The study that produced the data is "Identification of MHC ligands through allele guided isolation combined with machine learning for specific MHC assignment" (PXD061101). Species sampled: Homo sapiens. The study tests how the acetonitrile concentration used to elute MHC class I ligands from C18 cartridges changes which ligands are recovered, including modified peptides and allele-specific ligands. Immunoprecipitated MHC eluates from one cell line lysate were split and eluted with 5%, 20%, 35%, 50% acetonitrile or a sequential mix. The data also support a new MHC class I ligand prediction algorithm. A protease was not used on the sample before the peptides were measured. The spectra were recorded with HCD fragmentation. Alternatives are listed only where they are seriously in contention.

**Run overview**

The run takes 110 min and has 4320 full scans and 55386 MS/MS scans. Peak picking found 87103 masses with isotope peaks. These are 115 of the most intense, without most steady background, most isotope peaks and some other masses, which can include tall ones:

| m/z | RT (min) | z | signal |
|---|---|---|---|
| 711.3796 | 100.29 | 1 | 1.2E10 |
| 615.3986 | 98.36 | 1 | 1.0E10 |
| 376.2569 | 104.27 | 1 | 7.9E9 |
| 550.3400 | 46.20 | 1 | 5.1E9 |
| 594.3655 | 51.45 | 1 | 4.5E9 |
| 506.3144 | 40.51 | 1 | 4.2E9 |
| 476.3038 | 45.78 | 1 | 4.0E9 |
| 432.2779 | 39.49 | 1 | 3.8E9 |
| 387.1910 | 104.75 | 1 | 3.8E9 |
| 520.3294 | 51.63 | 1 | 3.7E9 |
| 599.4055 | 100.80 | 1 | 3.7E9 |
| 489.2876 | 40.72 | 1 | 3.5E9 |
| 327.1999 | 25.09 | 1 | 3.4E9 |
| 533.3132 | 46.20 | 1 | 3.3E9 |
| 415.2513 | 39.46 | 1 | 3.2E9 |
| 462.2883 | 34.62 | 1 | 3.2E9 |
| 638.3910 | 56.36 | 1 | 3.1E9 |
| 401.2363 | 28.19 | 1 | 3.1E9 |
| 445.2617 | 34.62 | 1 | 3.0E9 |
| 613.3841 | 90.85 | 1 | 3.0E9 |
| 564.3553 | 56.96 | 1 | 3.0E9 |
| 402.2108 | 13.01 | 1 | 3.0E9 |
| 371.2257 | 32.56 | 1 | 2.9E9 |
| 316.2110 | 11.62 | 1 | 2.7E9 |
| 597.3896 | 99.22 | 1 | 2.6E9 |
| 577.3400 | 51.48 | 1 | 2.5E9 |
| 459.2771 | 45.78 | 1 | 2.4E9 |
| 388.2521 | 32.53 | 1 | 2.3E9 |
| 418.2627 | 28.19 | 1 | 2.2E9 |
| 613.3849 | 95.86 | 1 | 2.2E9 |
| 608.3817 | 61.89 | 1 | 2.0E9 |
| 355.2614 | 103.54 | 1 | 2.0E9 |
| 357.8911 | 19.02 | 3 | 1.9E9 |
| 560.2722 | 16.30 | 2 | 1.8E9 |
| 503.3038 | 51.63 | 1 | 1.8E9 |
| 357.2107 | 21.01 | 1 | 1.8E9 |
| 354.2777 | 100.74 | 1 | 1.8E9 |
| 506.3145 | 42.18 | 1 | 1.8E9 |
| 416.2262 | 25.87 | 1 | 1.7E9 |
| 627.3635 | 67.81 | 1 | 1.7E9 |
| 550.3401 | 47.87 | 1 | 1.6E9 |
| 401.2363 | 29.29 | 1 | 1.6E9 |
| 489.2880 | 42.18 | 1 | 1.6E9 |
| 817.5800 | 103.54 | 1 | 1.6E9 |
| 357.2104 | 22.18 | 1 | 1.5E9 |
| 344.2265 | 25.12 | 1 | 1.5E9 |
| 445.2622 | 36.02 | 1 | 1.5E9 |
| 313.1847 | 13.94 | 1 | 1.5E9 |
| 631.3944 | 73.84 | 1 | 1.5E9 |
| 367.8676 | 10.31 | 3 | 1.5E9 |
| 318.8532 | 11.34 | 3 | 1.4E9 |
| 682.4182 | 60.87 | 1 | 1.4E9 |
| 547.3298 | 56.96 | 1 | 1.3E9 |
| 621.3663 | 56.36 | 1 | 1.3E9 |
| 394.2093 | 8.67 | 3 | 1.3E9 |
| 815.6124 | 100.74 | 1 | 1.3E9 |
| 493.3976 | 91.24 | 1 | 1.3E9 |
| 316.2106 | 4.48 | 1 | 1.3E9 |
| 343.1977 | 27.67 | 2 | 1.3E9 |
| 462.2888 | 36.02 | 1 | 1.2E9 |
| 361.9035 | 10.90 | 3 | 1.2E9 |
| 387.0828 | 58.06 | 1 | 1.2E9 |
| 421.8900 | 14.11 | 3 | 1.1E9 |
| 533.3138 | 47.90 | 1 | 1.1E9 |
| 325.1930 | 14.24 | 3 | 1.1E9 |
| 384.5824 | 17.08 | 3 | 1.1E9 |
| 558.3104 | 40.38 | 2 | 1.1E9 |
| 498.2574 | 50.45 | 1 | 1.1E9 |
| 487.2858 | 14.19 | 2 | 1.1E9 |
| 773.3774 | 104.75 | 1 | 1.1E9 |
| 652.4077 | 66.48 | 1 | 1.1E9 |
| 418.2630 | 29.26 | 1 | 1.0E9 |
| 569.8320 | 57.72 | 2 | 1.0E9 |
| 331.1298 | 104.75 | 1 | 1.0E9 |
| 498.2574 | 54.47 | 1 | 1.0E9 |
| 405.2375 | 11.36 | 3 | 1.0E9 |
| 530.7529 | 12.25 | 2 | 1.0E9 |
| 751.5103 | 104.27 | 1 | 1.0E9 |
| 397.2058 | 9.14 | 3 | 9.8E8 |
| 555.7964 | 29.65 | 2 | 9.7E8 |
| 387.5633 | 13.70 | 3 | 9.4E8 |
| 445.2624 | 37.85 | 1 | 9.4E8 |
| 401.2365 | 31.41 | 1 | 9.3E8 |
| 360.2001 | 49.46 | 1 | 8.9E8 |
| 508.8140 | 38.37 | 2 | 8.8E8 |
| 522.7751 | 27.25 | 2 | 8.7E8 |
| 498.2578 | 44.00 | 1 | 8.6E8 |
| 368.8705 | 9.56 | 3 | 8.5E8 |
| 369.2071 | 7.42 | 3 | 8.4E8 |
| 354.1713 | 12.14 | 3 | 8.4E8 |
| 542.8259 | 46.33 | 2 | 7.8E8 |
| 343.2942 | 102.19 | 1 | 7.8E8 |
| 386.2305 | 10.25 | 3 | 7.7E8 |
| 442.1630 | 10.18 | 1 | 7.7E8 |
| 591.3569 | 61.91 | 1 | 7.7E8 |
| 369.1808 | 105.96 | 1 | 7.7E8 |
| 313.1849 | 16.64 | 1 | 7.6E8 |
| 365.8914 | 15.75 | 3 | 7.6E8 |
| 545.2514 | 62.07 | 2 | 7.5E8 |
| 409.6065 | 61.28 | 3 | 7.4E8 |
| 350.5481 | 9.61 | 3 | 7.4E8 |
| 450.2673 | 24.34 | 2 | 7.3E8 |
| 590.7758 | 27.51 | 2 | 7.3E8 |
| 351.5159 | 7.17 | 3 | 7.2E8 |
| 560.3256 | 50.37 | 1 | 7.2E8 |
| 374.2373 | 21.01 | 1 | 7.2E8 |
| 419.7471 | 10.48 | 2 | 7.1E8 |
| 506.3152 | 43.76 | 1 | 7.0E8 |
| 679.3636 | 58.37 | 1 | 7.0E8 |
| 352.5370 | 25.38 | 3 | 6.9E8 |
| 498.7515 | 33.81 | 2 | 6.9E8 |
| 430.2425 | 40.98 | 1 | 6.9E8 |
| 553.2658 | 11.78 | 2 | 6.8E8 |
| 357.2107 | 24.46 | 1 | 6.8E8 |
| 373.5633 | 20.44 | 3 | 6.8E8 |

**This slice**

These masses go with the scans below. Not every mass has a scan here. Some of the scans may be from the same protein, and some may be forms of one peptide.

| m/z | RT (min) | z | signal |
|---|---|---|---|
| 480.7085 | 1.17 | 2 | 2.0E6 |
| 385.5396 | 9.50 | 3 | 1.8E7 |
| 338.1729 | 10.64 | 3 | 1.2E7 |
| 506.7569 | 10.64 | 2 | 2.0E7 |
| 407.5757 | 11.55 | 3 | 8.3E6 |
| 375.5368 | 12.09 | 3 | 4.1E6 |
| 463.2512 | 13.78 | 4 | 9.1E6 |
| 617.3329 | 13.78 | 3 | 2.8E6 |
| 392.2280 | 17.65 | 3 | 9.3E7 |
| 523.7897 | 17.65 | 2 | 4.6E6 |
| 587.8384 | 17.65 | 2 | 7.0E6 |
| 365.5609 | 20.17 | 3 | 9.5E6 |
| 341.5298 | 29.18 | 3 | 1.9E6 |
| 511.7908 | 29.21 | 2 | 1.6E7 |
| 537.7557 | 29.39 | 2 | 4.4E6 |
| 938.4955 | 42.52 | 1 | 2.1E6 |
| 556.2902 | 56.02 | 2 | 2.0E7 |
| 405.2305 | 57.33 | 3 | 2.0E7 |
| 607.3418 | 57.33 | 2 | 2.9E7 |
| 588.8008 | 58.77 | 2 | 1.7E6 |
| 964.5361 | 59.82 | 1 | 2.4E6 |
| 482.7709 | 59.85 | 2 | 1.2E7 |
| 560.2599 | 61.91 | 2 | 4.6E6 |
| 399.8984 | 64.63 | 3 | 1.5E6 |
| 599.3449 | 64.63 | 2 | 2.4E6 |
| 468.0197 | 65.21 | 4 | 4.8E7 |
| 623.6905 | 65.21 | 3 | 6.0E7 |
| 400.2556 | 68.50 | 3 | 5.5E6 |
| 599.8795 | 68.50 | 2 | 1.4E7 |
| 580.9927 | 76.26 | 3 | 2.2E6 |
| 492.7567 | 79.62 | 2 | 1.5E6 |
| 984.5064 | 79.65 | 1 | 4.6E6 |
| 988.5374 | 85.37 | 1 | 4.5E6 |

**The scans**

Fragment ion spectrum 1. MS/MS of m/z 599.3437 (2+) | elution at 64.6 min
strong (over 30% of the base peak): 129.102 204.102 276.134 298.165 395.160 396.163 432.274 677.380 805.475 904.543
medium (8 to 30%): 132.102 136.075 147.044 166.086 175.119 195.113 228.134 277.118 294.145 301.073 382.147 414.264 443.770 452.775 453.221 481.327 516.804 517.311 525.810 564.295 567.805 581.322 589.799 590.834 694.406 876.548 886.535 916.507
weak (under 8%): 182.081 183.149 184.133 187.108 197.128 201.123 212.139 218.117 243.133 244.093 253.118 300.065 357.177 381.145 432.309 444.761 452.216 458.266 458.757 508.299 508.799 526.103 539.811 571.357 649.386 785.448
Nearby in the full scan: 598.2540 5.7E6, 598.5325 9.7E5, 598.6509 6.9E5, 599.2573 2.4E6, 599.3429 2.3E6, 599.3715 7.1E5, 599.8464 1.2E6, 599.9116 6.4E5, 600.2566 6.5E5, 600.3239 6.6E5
Suggested sequence: MRYLLKVQF
Certainty: 0.99
Peak labels: b6 = 805.48, b5 = 677.38, b7 = 904.54, y2-H2O = 276.13, y2-NH3 = 277.12, imm(Y) = 136.08, b7-H2O++ = 443.77, y2 = 294.15, a7 = 876.55, b7++ = 452.78, b8++ = 516.80, precursor-NH3++ = 590.83, y1 = 166.09, b4 = 564.30, b7-H2O = 886.54, a5 = 649.39

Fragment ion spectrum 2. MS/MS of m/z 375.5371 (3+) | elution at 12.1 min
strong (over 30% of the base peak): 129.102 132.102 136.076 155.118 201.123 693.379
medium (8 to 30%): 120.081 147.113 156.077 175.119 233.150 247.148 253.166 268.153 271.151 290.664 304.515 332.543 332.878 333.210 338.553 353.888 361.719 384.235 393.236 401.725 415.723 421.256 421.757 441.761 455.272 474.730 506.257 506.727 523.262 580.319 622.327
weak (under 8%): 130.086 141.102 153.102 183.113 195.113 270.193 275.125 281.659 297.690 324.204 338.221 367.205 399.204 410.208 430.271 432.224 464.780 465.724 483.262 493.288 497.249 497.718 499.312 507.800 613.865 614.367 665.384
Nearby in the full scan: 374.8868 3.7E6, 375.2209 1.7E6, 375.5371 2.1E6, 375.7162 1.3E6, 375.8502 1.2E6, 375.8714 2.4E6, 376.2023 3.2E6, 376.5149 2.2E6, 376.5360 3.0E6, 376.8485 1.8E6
Suggested sequence: NRLATHHYL
Certainty: 0.99
Peak labels: imm(Y) = 136.08, b6 = 693.38, y1 = 132.10, b7++ = 415.72, b2 = 271.15, b4 = 455.27, b3 = 384.24, a6 = 665.38, y3 = 432.22, b3-NH3 = 367.21

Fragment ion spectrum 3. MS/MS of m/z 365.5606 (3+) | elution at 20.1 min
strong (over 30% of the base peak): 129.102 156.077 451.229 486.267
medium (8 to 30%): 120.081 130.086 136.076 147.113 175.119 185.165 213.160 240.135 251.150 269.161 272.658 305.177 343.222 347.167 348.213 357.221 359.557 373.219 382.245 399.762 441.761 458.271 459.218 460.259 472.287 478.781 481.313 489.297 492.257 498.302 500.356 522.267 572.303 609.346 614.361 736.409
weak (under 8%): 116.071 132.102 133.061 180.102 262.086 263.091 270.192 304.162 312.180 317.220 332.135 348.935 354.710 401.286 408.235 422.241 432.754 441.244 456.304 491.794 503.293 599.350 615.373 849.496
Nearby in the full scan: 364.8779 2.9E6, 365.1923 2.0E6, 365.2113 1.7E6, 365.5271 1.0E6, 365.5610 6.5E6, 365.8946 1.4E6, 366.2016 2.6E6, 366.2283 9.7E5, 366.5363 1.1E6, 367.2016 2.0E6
Suggested sequence: RISEKVLLH
Certainty: 0.99
Peak labels: y1 = 156.08, b4 = 486.27, b3 = 357.22, y2 = 269.16, b5 = 614.36, a4 = 458.27, y3 = 382.25, y4 = 481.31, b6-H2O++ = 348.21, precursor-H2O+++ = 359.56, y2-H2O = 251.15, b2 = 270.19
Further peaks fit a co-eluting peptide: DTKNIAFER (3+), giving y1 = 175.12, y2 = 304.16, y3 = 451.23, b4 = 459.22, y4 = 522.27, b5 = 572.30

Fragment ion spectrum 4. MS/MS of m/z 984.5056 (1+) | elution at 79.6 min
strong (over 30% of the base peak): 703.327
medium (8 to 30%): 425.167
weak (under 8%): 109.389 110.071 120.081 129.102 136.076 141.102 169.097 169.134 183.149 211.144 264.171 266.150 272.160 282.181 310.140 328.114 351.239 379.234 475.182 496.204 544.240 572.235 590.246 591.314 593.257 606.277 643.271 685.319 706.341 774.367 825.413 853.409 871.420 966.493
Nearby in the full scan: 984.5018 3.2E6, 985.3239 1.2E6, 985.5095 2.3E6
Suggested sequence: LPAPPDDFL
Certainty: 0.99
Peak labels: y6 = 703.33, int. PPDD = 425.17, y8 = 871.42, y7 = 774.37, y5 = 606.28, b4 = 379.23, b7 = 706.34, a2 = 183.15, int. PA = 169.10, int. PPDDF = 572.24, y6-H2O = 685.32, int. PPD = 310.14, b8 = 853.41, b2 = 211.14, int. PA-CO = 141.10, imm(F) = 120.08, b6 = 591.31, b3 = 282.18, a8 = 825.41, int. PDDF = 475.18, int. PAP = 266.15, precursor-H2O = 966.49, int. PDD = 328.11, int. PAPPDD = 593.26, a4 = 351.24

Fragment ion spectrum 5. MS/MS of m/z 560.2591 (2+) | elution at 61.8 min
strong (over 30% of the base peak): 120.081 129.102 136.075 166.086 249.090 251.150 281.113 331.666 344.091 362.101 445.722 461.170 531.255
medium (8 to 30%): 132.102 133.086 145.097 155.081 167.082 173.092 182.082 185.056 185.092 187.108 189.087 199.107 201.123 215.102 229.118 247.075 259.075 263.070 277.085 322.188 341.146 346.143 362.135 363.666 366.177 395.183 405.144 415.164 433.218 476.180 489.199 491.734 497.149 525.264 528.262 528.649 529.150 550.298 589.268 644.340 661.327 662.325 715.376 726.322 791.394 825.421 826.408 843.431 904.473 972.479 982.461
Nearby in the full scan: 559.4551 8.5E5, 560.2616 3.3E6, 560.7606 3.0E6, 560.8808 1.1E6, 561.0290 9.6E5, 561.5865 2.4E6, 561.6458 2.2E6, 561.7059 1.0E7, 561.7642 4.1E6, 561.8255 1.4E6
Suggested sequence: M[Oxidation]EQALHLDF
Certainty: 0.99
Peak labels: imm(F) = 120.08, a2 = 249.09, y1 = 166.09, y4 = 531.26, y2 = 281.11, y7-NH3 = 826.41, y6 = 715.38, int. ALH = 322.19, b2 = 277.09, precursor-CH4SO++ = 528.26, b3 = 405.14, b4 = 476.18, b5 = 589.27, y5 = 644.34, int. HLD = 366.18, b5-CH4SO = 525.26, b6-CH4SO = 662.33, y7 = 843.43, b6++ = 363.67, b3-CH4SO = 341.15, b2-H2O = 259.08, b6 = 726.32, y8 = 972.48, y7-H2O = 825.42

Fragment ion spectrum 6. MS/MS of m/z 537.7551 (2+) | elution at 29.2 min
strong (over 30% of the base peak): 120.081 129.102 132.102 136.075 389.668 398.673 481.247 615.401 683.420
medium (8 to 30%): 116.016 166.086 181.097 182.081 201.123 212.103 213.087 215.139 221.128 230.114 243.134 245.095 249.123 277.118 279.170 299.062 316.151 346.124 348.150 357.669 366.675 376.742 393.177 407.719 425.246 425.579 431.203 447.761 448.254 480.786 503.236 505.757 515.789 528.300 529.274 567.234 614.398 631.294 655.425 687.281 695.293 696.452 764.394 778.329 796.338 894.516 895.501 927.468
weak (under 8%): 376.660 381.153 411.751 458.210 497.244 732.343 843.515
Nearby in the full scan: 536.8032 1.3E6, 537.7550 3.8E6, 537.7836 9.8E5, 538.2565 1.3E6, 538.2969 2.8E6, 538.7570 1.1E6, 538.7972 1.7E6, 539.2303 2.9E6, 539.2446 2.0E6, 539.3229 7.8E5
Suggested sequence: M[Oxidation]PANHQTFL
Certainty: 0.99
Peak labels: imm(F) = 120.08, b7++ = 398.67, b7-H2O++ = 389.67, y1 = 132.10, y2 = 279.17, b6++ = 348.15, b7 = 796.34, y8 = 927.47, b5 = 567.23, b2-CH4SO = 181.10, precursor-CH4SO++ = 505.76, b6-CH4SO = 631.29, b5-CH4SO = 503.24, b7-H2O = 778.33, b6 = 695.29, b2 = 245.10, b7-CH4SO = 732.34

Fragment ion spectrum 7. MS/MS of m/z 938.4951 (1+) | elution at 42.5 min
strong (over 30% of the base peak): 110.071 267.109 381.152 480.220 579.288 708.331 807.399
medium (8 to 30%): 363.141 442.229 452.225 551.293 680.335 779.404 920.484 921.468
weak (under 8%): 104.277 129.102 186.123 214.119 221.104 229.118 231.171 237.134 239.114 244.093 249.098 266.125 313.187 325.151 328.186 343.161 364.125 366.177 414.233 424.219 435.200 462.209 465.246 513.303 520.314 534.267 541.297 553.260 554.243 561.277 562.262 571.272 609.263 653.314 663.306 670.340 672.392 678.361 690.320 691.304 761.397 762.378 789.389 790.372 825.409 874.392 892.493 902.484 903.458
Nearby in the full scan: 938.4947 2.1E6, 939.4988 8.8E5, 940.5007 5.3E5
Suggested sequence: HENVVEVL
Certainty: 0.99
Peak labels: b6 = 708.33, b7 = 807.40, b4 = 480.22, b5 = 579.29, b2 = 267.11, imm(H) = 110.07, b3 = 381.15, a4 = 452.23, a5 = 551.29, a7 = 779.40, int. ENVV = 442.23, precursor-H2O = 920.48, a6 = 680.34, precursor-NH3 = 921.47, int. ENV = 343.16, b7-NH3 = 790.37, b6-H2O = 690.32, a2 = 239.11, b6-NH3 = 691.30, int. NVV = 313.19, b5-NH3 = 562.26, int. NV = 214.12, b7-H2O = 789.39, int. VVE = 328.19, int. VE = 229.12, b4-H2O = 462.21, int. EN = 244.09, b5-H2O = 561.28, y2 = 231.17, y6 = 672.39, int. NV-CO = 186.12, int. ENV-H2O = 325.15

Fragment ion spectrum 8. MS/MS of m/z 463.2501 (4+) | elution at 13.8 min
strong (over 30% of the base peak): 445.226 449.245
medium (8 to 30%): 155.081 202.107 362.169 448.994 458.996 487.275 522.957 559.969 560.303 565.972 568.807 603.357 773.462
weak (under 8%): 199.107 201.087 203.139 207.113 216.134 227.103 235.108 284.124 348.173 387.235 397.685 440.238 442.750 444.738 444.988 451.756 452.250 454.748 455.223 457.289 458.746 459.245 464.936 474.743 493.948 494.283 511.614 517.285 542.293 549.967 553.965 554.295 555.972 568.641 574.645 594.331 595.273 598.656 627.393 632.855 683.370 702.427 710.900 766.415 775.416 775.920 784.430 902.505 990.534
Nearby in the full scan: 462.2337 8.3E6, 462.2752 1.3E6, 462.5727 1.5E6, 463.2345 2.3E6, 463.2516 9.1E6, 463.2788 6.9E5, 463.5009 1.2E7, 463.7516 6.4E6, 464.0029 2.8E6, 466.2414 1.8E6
Suggested sequence: GPESSKKYAEAVTRAKQ
Certainty: 0.99
Peak labels: y16++++ iso1 = 449.25, y16++++ = 448.99, b2 = 155.08, y14+++ = 522.96, y15+++ = 565.97, y5 = 603.36, y10++ = 568.81, precursor-NH3++++ = 459.00, y7 = 773.46, y9++ = 487.28, y6 = 702.43, y8++ = 451.76, precursor-NH3++++ iso1 = 459.25, y7++ = 387.24, b3 = 284.12, y14-NH3++ iso1 = 775.92, y11++ = 632.86, y14-NH3++ = 775.42, y13+++ iso1 = 494.28, b16+++ = 568.64, y13+++ = 493.95, precursor-H2O++++ = 458.75, int. TRAK = 457.29, y8-H2O++ = 442.75, y12+++ = 464.94, y8 = 902.51, b9++ = 474.74

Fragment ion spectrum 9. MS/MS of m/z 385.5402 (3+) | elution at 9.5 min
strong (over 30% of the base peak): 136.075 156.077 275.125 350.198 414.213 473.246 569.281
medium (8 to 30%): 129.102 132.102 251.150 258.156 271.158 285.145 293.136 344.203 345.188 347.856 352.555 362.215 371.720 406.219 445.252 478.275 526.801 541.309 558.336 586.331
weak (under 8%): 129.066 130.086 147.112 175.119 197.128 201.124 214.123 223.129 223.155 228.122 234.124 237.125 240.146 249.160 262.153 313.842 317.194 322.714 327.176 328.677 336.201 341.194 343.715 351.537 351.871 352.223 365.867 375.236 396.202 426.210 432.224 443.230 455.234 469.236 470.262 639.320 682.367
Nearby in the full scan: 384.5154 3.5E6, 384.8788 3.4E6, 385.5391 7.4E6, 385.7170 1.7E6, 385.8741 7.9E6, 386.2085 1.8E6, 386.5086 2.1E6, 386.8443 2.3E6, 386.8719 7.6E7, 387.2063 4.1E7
Suggested sequence: RTSQIYLHH
Certainty: 0.99
Peak labels: b4 = 473.25, imm(Y) = 136.08, y1 = 156.08, y4 = 569.28, y2-H2O = 275.13, int. YLH = 414.21, b3 = 345.19, b5 = 586.33, a4 = 445.25, y3 = 406.22, y2 = 293.14, a5 = 558.34, int. LH = 251.15, y4++ = 285.15, b2 = 258.16, b3-H2O = 327.18, y5 = 682.37, b4-H2O++ = 228.12, b4++ = 237.13, b2-H2O = 240.15, a3 = 317.19, b4-H2O = 455.23, int. LH-CO = 223.16

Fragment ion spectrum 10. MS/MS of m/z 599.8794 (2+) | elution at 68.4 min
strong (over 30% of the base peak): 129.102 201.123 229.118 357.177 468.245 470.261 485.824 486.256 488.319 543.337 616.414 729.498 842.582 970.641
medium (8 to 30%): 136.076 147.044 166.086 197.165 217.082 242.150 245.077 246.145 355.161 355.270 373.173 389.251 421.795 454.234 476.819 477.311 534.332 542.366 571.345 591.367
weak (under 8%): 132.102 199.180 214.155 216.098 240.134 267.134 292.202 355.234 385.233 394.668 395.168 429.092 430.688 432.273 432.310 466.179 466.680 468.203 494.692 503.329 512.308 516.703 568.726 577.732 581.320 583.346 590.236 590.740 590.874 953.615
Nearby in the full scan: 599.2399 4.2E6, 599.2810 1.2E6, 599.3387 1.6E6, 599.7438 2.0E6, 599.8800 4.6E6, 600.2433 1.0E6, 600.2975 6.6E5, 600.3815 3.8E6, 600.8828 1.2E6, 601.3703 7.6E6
Suggested sequence: DLQLIKVTRL
Certainty: 0.99
Peak labels: y6 = 729.50, y5 = 616.41, y7 = 842.58, b3 = 357.18, a2 = 201.12, b4 = 470.26, y8++ = 485.82, y4 = 488.32, b2 = 229.12, y8 = 970.64, y8-NH3++ = 477.31, y9++ = 542.37, y8-H2O++ = 476.82, y3 = 389.25, precursor-NH3++ = 591.37, int. LQ = 242.15, b9++ = 534.33, y7++ = 421.80, int. LIK = 355.27, y1 = 132.10, y8-NH3 = 953.62, b5 = 583.35, precursor-H2O++ = 590.87, int. LQ-CO = 214.16, int. LQL = 355.23

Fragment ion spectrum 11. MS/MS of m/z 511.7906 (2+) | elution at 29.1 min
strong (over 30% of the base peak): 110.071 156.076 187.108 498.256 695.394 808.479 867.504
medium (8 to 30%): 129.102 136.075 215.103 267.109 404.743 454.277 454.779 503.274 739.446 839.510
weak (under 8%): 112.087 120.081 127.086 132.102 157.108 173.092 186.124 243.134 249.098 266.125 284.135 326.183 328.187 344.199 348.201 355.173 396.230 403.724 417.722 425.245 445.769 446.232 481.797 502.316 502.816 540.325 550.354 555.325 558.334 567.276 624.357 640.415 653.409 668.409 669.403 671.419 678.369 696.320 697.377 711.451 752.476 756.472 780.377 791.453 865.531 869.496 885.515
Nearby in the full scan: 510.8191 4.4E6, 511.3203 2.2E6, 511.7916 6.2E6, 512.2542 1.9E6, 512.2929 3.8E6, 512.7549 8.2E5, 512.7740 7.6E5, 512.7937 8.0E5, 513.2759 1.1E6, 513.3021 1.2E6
Suggested sequence: DVIARIAQH
Certainty: 0.99
Peak labels: y1 = 156.08, b8 = 867.50, imm(H) = 110.07, a2 = 187.11, y7 = 808.48, y6 = 695.39, b2 = 215.10, b7 = 739.45, y7++ = 404.74, a8 = 839.51, precursor-NH3++ = 503.27, y8++ = 454.28, y2-NH3 = 267.11, b5 = 555.33, y5 = 624.36, y7-NH3 = 791.45, b6 = 668.41, a7 = 711.45, y6-NH3 = 678.37, b3 = 328.19, y3 = 355.17, y2-H2O = 266.13, y7-NH3++ = 396.23, y2 = 284.14, a6 = 640.42, y6++ = 348.20, y8-NH3++ = 445.77, imm(R-NH3) = 112.09

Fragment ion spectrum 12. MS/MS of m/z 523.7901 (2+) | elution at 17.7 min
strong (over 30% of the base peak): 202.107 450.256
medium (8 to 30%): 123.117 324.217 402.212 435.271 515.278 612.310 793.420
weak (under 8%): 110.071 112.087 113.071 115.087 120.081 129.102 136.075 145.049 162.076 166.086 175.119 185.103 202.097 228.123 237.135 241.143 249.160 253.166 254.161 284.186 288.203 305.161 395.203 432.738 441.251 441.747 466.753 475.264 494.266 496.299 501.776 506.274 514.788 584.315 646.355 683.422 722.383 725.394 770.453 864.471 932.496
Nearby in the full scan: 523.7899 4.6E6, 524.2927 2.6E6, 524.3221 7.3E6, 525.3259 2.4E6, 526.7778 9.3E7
Suggested sequence: PRAGTEIRF
Certainty: 0.99
Peak labels: b6 = 612.31, y3 = 435.27, y7 = 793.42, precursor-NH3++ = 515.28, b8++ = 441.25, imm(F) = 120.08, b2 = 254.16, y2-NH3 = 305.16, b7 = 725.39, y1 = 166.09, a6 = 584.32, y8-NH3++ = 466.75, b8-NH3++ = 432.74, y8-NH3 = 932.50, b2-NH3 = 237.14, precursor-H2O++ = 514.79, imm(R-NH3) = 112.09, y6 = 722.38, y8++ = 475.26, b8-NH3 = 864.47

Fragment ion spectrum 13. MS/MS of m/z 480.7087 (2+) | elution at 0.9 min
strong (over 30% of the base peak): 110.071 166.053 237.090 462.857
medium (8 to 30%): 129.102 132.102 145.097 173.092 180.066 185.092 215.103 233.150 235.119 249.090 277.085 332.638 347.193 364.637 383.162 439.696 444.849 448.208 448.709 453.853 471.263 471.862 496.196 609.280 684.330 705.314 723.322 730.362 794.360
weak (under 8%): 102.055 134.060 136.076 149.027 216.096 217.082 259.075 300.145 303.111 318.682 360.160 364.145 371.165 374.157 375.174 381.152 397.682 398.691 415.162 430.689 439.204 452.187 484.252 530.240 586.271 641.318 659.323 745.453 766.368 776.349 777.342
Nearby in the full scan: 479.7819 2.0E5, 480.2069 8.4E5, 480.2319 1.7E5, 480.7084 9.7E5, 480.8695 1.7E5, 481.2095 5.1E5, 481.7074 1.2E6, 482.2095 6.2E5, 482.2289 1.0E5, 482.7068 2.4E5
Suggested sequence: M[Oxidation]EAEHNTL
Certainty: 0.99
Peak labels: imm(H) = 110.07, precursor-CH4SO++ = 448.71, a2 = 249.09, y3 = 347.19, y1 = 132.10, y6 = 684.33, b6++ = 364.64, b2 = 277.09, y2 = 233.15, b7++ = 415.16, y4 = 484.25, imm(E) = 102.06, b2-H2O = 259.08

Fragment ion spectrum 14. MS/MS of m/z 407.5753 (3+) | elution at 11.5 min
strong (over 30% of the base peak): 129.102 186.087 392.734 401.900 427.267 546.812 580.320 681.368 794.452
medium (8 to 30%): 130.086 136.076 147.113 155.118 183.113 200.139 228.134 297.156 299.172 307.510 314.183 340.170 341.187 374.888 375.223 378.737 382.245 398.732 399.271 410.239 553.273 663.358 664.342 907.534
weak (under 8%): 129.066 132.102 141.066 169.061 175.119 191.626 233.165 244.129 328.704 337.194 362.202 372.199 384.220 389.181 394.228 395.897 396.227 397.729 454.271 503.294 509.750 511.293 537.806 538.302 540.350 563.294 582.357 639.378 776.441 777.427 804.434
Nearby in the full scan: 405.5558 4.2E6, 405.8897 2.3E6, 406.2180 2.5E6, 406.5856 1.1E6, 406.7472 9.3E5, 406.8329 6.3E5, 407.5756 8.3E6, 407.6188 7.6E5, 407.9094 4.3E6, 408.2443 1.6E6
Suggested sequence: KANILTNRYK
Certainty: 0.99
Peak labels: y5 = 681.37, y1-H2O = 129.10, y6 = 794.45, precursor-NH3+++ = 401.90, int. AN = 186.09, b4 = 427.27, y9++ = 546.81, y4 = 580.32, b4-NH3 = 410.24, b2 = 200.14, b3-NH3 = 297.16, imm(Y) = 136.08, y5-NH3 = 664.34, y1 = 147.11, a4 = 399.27, int. ANI = 299.17, y1-NH3 = 130.09, b2-NH3 = 183.11, y5-H2O = 663.36, b3 = 314.18, y5++ = 341.19, y7 = 907.53, int. NI = 228.13, y8++ = 511.29, y9-NH3++ = 538.30, y4-NH3 = 563.29, y7++ = 454.27, y6-H2O = 776.44, b9++ = 537.81, y6++ = 397.73, int. TNR = 372.20, b5 = 540.35, y6-NH3 = 777.43

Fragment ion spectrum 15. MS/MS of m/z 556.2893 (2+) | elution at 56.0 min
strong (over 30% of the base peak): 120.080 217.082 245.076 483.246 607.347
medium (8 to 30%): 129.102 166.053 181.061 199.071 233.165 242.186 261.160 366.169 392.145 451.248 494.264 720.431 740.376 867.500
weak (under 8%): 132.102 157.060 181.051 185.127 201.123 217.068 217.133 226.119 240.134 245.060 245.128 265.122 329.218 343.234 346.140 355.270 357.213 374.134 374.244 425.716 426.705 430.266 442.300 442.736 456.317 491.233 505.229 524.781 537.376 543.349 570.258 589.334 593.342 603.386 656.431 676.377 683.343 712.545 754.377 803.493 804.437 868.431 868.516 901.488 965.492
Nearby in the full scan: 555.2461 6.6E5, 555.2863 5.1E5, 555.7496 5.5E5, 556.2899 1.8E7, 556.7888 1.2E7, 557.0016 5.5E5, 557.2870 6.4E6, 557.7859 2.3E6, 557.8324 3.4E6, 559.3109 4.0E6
Suggested sequence: DEFIIKTVM[Oxidation]
Certainty: 0.99
Peak labels: b2 = 245.08, imm(F) = 120.08, a2 = 217.08, y5 = 607.35, y1 = 166.05, b3 = 392.15, y6 = 720.43, y4 = 494.26, int. FI-CO = 233.17, y7 = 867.50, int. FI = 261.16, int. IK = 242.19, y3 = 366.17, y2 = 265.12, y5-CH4SO = 543.35, b4 = 505.23, y4-CH4SO = 430.27, y2-CH4SO = 201.12, int. IKT = 343.23, y5-H2O = 589.33, b3-H2O = 374.13, int. FII = 374.24, int. KTV = 329.22, int. IIKT = 456.32, int. IIK = 355.27, int. IKTV = 442.30, y6-CH4SO = 656.43

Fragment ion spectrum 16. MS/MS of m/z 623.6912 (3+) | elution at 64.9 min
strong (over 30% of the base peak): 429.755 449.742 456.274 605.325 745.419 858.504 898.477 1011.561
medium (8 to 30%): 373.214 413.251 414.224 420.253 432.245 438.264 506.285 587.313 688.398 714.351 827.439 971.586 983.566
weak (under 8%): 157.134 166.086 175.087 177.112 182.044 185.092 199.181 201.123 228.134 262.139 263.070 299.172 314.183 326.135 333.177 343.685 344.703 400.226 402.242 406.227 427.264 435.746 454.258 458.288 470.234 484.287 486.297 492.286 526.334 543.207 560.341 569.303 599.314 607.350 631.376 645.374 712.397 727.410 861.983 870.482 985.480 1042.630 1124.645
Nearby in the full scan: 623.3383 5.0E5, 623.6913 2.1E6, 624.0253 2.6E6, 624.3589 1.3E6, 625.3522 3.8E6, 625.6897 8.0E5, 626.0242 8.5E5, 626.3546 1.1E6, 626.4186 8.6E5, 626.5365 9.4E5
Suggested sequence: SPERPFLAILGGAKVADK
Certainty: 0.99
Peak labels: b8 = 898.48, y8 = 745.42, b9 = 1011.56, y9 = 858.50, b8++ = 449.74, y9++ = 429.76, y8++ = 373.21, y7 = 688.40, b7 = 827.44, b9++ = 506.29, a9 = 983.57, b7++ = 414.22, y4 = 432.25, y10 = 971.59, b6 = 714.35, a8 = 870.48, b10 = 1124.65, b17++ = 861.98, y8-H2O = 727.41, y11 = 1042.63, y10++ = 486.30, b4 = 470.23, y3 = 333.18, y2 = 262.14, y5 = 560.34, y7++ = 344.70, int. LGGA = 299.17, b2 = 185.09, y6 = 631.38, int. GGAK = 314.18, int. LGG = 228.13

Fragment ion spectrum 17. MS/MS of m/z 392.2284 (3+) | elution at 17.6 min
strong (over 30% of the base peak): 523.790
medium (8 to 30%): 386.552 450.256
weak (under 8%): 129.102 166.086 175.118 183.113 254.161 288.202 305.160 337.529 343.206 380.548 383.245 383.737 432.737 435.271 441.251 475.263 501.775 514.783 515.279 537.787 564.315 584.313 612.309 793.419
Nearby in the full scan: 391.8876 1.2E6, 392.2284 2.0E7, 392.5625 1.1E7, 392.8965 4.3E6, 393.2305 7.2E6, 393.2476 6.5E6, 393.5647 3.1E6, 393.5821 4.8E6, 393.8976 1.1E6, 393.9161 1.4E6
Compared with scan 12, the neutral mass is about 128.10 Da heavier. Shared peaks include that scan's y1, y3, y7 and y8++.
Suggested sequence: KPRAGTEIRF
Certainty: 0.99
Peak labels: y9++ = 523.79, precursor-NH3+++ = 386.55, y3 = 435.27, int. PRAGTE = 612.31, y9-NH3++ = 515.28, y7 = 793.42, y9-H2O++ = 514.78, int. PR = 254.16, y1 = 166.09, y8++ = 475.26, y4 = 564.32, y2-NH3 = 305.16

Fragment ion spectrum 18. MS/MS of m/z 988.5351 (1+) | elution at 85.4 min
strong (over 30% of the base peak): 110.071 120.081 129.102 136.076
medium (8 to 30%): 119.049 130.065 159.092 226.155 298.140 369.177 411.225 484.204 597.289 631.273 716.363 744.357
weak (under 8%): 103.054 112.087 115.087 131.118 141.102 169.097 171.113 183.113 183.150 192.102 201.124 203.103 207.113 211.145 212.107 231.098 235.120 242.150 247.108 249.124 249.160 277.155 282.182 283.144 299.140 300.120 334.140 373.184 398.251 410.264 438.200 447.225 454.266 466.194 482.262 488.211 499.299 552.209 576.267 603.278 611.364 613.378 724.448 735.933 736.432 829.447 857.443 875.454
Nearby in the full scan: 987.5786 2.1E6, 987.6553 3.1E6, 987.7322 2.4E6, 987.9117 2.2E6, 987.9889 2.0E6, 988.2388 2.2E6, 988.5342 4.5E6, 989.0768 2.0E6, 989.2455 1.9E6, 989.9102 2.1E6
Suggested sequence: IPAEADFLL
Certainty: 0.99
Peak labels: imm(F) = 120.08, b6 = 597.29, b7 = 744.36, a7 = 716.36, b4 = 411.23, b2 = 211.15, b8 = 857.44, a2 = 183.15, y8 = 875.45, b5 = 482.26, a8 = 829.45, b3 = 282.18, a5 = 454.27

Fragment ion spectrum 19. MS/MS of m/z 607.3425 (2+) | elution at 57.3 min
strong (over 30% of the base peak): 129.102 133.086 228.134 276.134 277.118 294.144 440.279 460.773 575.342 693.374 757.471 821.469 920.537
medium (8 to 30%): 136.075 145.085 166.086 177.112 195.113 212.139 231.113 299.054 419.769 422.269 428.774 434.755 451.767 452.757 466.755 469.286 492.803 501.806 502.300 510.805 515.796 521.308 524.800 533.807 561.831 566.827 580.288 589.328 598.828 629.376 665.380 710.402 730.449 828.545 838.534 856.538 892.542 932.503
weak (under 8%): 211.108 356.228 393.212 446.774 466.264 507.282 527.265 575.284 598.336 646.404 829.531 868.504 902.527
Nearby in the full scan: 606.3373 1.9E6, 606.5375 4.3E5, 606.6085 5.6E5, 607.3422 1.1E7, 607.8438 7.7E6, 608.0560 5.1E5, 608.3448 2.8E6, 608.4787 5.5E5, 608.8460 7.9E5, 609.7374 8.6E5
Relative to scan 1, this peptide measures about 16.00 Da heavier. Shared peaks include scan 1's y1 and y2. Shifted by that mass, divided by the ion's charge: scan 1's b4 to 580.29, b5 to 693.37, b6 to 821.47, b7 to 920.54, b7++ to 460.77.
Suggested sequence: M[Oxidation]RYLLKVQF
Certainty: 0.99
Peak labels: precursor-CH4SO++ = 575.34, b5 = 693.37, y2-H2O = 276.13, y2-NH3 = 277.12, b7 = 920.54, b6-CH4SO = 757.47, b6 = 821.47, y2 = 294.14, b7++ = 460.77, b7-CH4SO = 856.54, b7-H2O++ = 451.77, b5-CH4SO = 629.38, b8++ = 524.80, a7 = 892.54, b4 = 580.29, b8-H2O++ = 515.80, y1 = 166.09, imm(Y) = 136.08, a5 = 665.38, precursor-NH3++ = 598.83, y4 = 521.31, y6-NH3 = 730.45, b7-H2O = 902.53, y3 = 393.21, precursor-H2O++ = 598.34, int. KVQ = 356.23

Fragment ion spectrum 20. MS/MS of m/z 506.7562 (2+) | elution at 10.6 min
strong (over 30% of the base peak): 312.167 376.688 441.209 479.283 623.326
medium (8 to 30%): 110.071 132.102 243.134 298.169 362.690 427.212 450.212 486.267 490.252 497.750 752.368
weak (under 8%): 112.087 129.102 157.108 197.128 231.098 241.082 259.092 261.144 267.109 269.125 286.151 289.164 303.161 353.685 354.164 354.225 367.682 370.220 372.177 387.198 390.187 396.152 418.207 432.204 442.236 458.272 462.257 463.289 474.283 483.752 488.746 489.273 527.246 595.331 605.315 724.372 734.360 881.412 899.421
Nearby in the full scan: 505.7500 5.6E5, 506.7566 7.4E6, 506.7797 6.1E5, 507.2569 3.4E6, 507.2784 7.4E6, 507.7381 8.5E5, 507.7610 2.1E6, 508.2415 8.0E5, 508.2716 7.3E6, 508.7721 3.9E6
Suggested sequence: ERTVHEEL
Certainty: 0.99
Peak labels: b7++ = 441.21, b6++ = 376.69, b5++ = 312.17, b5 = 623.33, precursor-H2O++ = 497.75, y2-H2O = 243.13, imm(H) = 110.07, b4 = 486.27, b6 = 752.37, y1 = 132.10, b7-H2O++ = 432.20, int. EE = 259.09, a5 = 595.33, y7++ = 442.24, int. EE-H2O = 241.08, y4 = 527.25, a4 = 458.27, b6-H2O++ = 367.68, b7 = 881.41, y3-H2O = 372.18, int. EE-CO = 231.10, imm(R-NH3) = 112.09, int. HE = 267.11, a6 = 724.37, y2 = 261.14, b5-H2O++ = 303.16, b2 = 286.15, b2-NH3 = 269.13, y3 = 390.19, b3 = 387.20, int. HEE = 396.15, b5-H2O = 605.32, b6-H2O = 734.36

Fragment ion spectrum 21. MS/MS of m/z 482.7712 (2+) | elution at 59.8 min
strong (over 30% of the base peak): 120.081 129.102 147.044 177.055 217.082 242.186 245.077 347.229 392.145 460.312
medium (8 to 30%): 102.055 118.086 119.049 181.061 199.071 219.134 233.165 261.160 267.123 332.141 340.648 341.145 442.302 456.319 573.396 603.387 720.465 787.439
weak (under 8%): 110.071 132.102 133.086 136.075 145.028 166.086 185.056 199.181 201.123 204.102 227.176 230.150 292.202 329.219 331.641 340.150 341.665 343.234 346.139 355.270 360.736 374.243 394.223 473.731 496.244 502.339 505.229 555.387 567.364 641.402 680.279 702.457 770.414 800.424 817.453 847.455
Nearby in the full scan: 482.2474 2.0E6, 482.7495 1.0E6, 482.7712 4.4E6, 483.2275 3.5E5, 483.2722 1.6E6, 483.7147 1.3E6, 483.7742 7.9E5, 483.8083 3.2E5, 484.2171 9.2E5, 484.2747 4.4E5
Compared with scan 15, the neutral mass is about 147.04 Da lighter. The peaks in common include scan 15's b2, b3 and b4. Shifted by that mass: scan 15's y2 to 118.09 (y1 here), y3 to 219.13 (y2 here), y4 to 347.23 (y3 here), y5 to 460.31 (y4 here), y6 to 573.40 (y5 here).
Suggested sequence: DEFIIKTV
Certainty: 0.99
Peak labels: b2 = 245.08, a2 = 217.08, imm(F) = 120.08, int. IK = 242.19, y3 = 347.23, y4 = 460.31, b3 = 392.15, int. FI-CO = 233.17, int. FI = 261.16, y6 = 720.47, y5 = 573.40, y2 = 219.13, imm(E) = 102.06, y4-H2O = 442.30, y1 = 118.09, int. IIKT = 456.32, int. FII = 374.24, y2-H2O = 201.12, y3-H2O = 329.22, int. IKT = 343.23, b4 = 505.23, int. IIK = 355.27, int. FIIK = 502.34, y5-H2O = 555.39, int. KT = 230.15, int. II-CO = 199.18, int. II = 227.18, y6++ = 360.74, y6-H2O = 702.46, b7 = 847.46

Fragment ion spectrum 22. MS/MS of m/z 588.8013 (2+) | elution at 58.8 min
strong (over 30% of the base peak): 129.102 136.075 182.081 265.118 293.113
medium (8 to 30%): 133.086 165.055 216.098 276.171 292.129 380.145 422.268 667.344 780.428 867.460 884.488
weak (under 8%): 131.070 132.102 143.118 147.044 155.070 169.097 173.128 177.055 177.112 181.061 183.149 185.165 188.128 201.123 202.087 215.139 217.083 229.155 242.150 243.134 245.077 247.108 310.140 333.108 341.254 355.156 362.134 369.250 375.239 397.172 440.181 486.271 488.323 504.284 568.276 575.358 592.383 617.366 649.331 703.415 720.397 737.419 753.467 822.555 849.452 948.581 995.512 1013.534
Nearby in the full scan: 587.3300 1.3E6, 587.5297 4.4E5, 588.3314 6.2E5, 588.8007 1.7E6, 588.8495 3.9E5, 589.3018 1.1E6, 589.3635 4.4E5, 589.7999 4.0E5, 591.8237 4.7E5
Suggested sequence: YEFKVISQY
Certainty: 0.99
Peak labels: imm(Y) = 136.08, a2 = 265.12, b2 = 293.11, y1 = 182.08, y7 = 884.49, b5 = 667.34, int. SQ = 216.10, b7 = 867.46, int. FK = 276.17, b6 = 780.43, y3-NH3 = 380.15, y2-H2O = 292.13, int. FKVI = 488.32, int. FKV = 375.24, b3 = 440.18, b4 = 568.28, b5-H2O = 649.33, y6 = 737.42, b7-H2O = 849.45, int. IS = 201.12, b8 = 995.51, y2 = 310.14, int. EFKV = 504.28, int. IS-CO = 173.13, y3 = 397.17, y6-NH3 = 720.40, y8 = 1013.53, int. KVI = 341.25

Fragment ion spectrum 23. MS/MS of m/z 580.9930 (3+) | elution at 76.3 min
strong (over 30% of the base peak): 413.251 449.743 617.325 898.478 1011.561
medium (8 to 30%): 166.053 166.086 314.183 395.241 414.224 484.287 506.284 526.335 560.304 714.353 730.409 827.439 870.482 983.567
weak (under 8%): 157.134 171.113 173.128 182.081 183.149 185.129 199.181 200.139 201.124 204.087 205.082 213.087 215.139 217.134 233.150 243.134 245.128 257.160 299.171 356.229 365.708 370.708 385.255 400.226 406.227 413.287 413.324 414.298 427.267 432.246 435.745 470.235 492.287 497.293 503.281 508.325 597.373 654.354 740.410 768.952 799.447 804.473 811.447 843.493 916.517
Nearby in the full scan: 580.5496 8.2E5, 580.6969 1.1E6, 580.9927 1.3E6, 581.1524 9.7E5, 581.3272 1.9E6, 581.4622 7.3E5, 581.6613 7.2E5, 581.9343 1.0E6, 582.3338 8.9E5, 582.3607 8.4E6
Compared with scan 16, this peptide measures about 128.09 Da lighter. Shared peaks include scan 16's b4, b6, b7, b7++, b8, b8++, b9 and b9++. Shifted by that mass: that scan's y3 to 205.08 (y2 here), y5 to 432.25 (y4 here), y6 to 503.28 (y5 here), y7 to 560.30 (y6 here), y8 to 617.33 (y7 here).
Suggested sequence: SPERPFLAILGGAKVAD
Certainty: 0.99
Peak labels: b8 = 898.48, y7 = 617.33, b9 = 1011.56, b8++ = 449.74, y8 = 730.41, a9 = 983.57, b7 = 827.44, a8 = 870.48, int. GGAK = 314.18, y6 = 560.30, b7++ = 414.22, b6 = 714.35, b9++ = 506.28, int. AK = 200.14, int. PF = 245.13, int. LG = 171.11, int. GAKV = 356.23, int. PF-CO = 217.13, b4 = 470.24, int. LA-CO = 157.13, y4 = 432.25, int. LGGA = 299.17, int. LA = 185.13, a7 = 799.45, y9 = 843.49, y2 = 205.08, y8++ = 365.71, y5 = 503.28, int. GAK = 257.16, b15++ = 768.95, int. PERPFL = 740.41, b16++ = 804.47

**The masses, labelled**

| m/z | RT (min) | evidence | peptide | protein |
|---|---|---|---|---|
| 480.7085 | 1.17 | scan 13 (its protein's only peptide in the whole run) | M[Oxidation]EAEHNTL | GOLGB1 (rests on one peptide) |
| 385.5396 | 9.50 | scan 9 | RTSQIYLHH | RIC1 |
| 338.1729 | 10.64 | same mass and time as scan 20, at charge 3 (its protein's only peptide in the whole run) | ERTVHEEL | DOCK10 (rests on one peptide) |
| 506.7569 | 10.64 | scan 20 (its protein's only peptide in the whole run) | ERTVHEEL | DOCK10 (rests on one peptide) |
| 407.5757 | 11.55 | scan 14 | KANILTNRYK | MID1IP1 |
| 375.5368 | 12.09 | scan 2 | NRLATHHYL | CNNM3 |
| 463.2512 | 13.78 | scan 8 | GPESSKKYAEAVTRAKQ | PGK1 |
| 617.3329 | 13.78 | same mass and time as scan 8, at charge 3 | GPESSKKYAEAVTRAKQ | PGK1 |
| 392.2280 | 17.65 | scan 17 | KPRAGTEIRF | AAR2 |
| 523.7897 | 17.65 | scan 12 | PRAGTEIRF | AAR2 |
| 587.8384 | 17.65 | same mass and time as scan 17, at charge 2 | KPRAGTEIRF | AAR2 |
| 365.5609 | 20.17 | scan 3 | RISEKVLLH | CNNM3 |
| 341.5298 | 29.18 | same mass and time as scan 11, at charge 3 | DVIARIAQH | ATOSA |
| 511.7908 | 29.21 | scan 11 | DVIARIAQH | ATOSA |
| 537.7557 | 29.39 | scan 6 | M[Oxidation]PANHQTFL | ATOSA |
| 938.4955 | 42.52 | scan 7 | HENVVEVL | APBB1IP |
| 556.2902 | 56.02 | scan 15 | DEFIIKTVM[Oxidation] | PIP5K1C |
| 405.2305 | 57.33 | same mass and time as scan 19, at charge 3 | M[Oxidation]RYLLKVQF | PARP2 |
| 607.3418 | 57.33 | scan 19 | M[Oxidation]RYLLKVQF | PARP2 |
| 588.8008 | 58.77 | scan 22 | YEFKVISQY | PARP2 |
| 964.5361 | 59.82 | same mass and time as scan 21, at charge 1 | DEFIIKTV | PIP5K1C (or a close relative) |
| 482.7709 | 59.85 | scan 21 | DEFIIKTV | PIP5K1C (or a close relative) |
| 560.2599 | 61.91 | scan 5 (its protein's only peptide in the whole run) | M[Oxidation]EQALHLDF | DIPK1A (rests on one peptide) |
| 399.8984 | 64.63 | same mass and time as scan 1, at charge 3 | MRYLLKVQF | PARP2 |
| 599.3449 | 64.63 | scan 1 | MRYLLKVQF | PARP2 |
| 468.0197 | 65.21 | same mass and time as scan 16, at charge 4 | SPERPFLAILGGAKVADK | PGK1 |
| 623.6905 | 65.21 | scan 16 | SPERPFLAILGGAKVADK | PGK1 |
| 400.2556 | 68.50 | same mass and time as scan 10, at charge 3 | DLQLIKVTRL | CNNM3 |
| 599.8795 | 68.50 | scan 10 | DLQLIKVTRL | CNNM3 |
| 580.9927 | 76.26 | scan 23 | SPERPFLAILGGAKVAD | PGK1 |
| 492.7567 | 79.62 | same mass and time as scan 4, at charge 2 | LPAPPDDFL | APBB1IP |
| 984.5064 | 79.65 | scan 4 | LPAPPDDFL | APBB1IP |
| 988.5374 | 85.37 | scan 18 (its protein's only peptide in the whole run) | IPAEADFLL | CASP10 (rests on one peptide) |

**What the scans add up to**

- Scans 1, 19 and 22: 2 peptides of Poly [ADP-ribose] polymerase 2 (PARP2, Q9UGN5). These scans cover residues 377-385 and 569-577 of its 583 residues.
- Scans 2, 3 and 10: 3 peptides of Metal transporter CNNM3 (CNNM3, Q8NE01). These scans cover residues 515-523, 540-548 and 635-644 of its 707 residues.
- Scans 4 and 7: 2 peptides of Amyloid beta A4 precursor protein-binding family B member 1-interacting protein (APBB1IP, Q7Z5R6). These scans cover residues 237-244 and 546-554 of its 666 residues.
- Scans 6 and 11: 2 peptides of Atos homolog protein A (ATOSA, Q32MH5). These scans cover residues 484-492 and 981-989 of its 1076 residues.
- Scans 8, 16 and 23: 3 peptides of Phosphoglycerate kinase 1 (PGK1, P00558). These scans cover residues 203-220 and 317-333 of its 417 residues.
- Scans 12 and 17: 2 peptides of Protein AAR2 homolog (AAR2, Q9Y312). These scans cover residues 199-208 of its 384 residues.
- Scans 15 and 21: 2 peptides of Phosphatidylinositol 4-phosphate 5-kinase type-1 gamma (PIP5K1C, O60331). These scans cover residues 183-191 of its 668 residues. 1 of the peptides could also come from a close relative.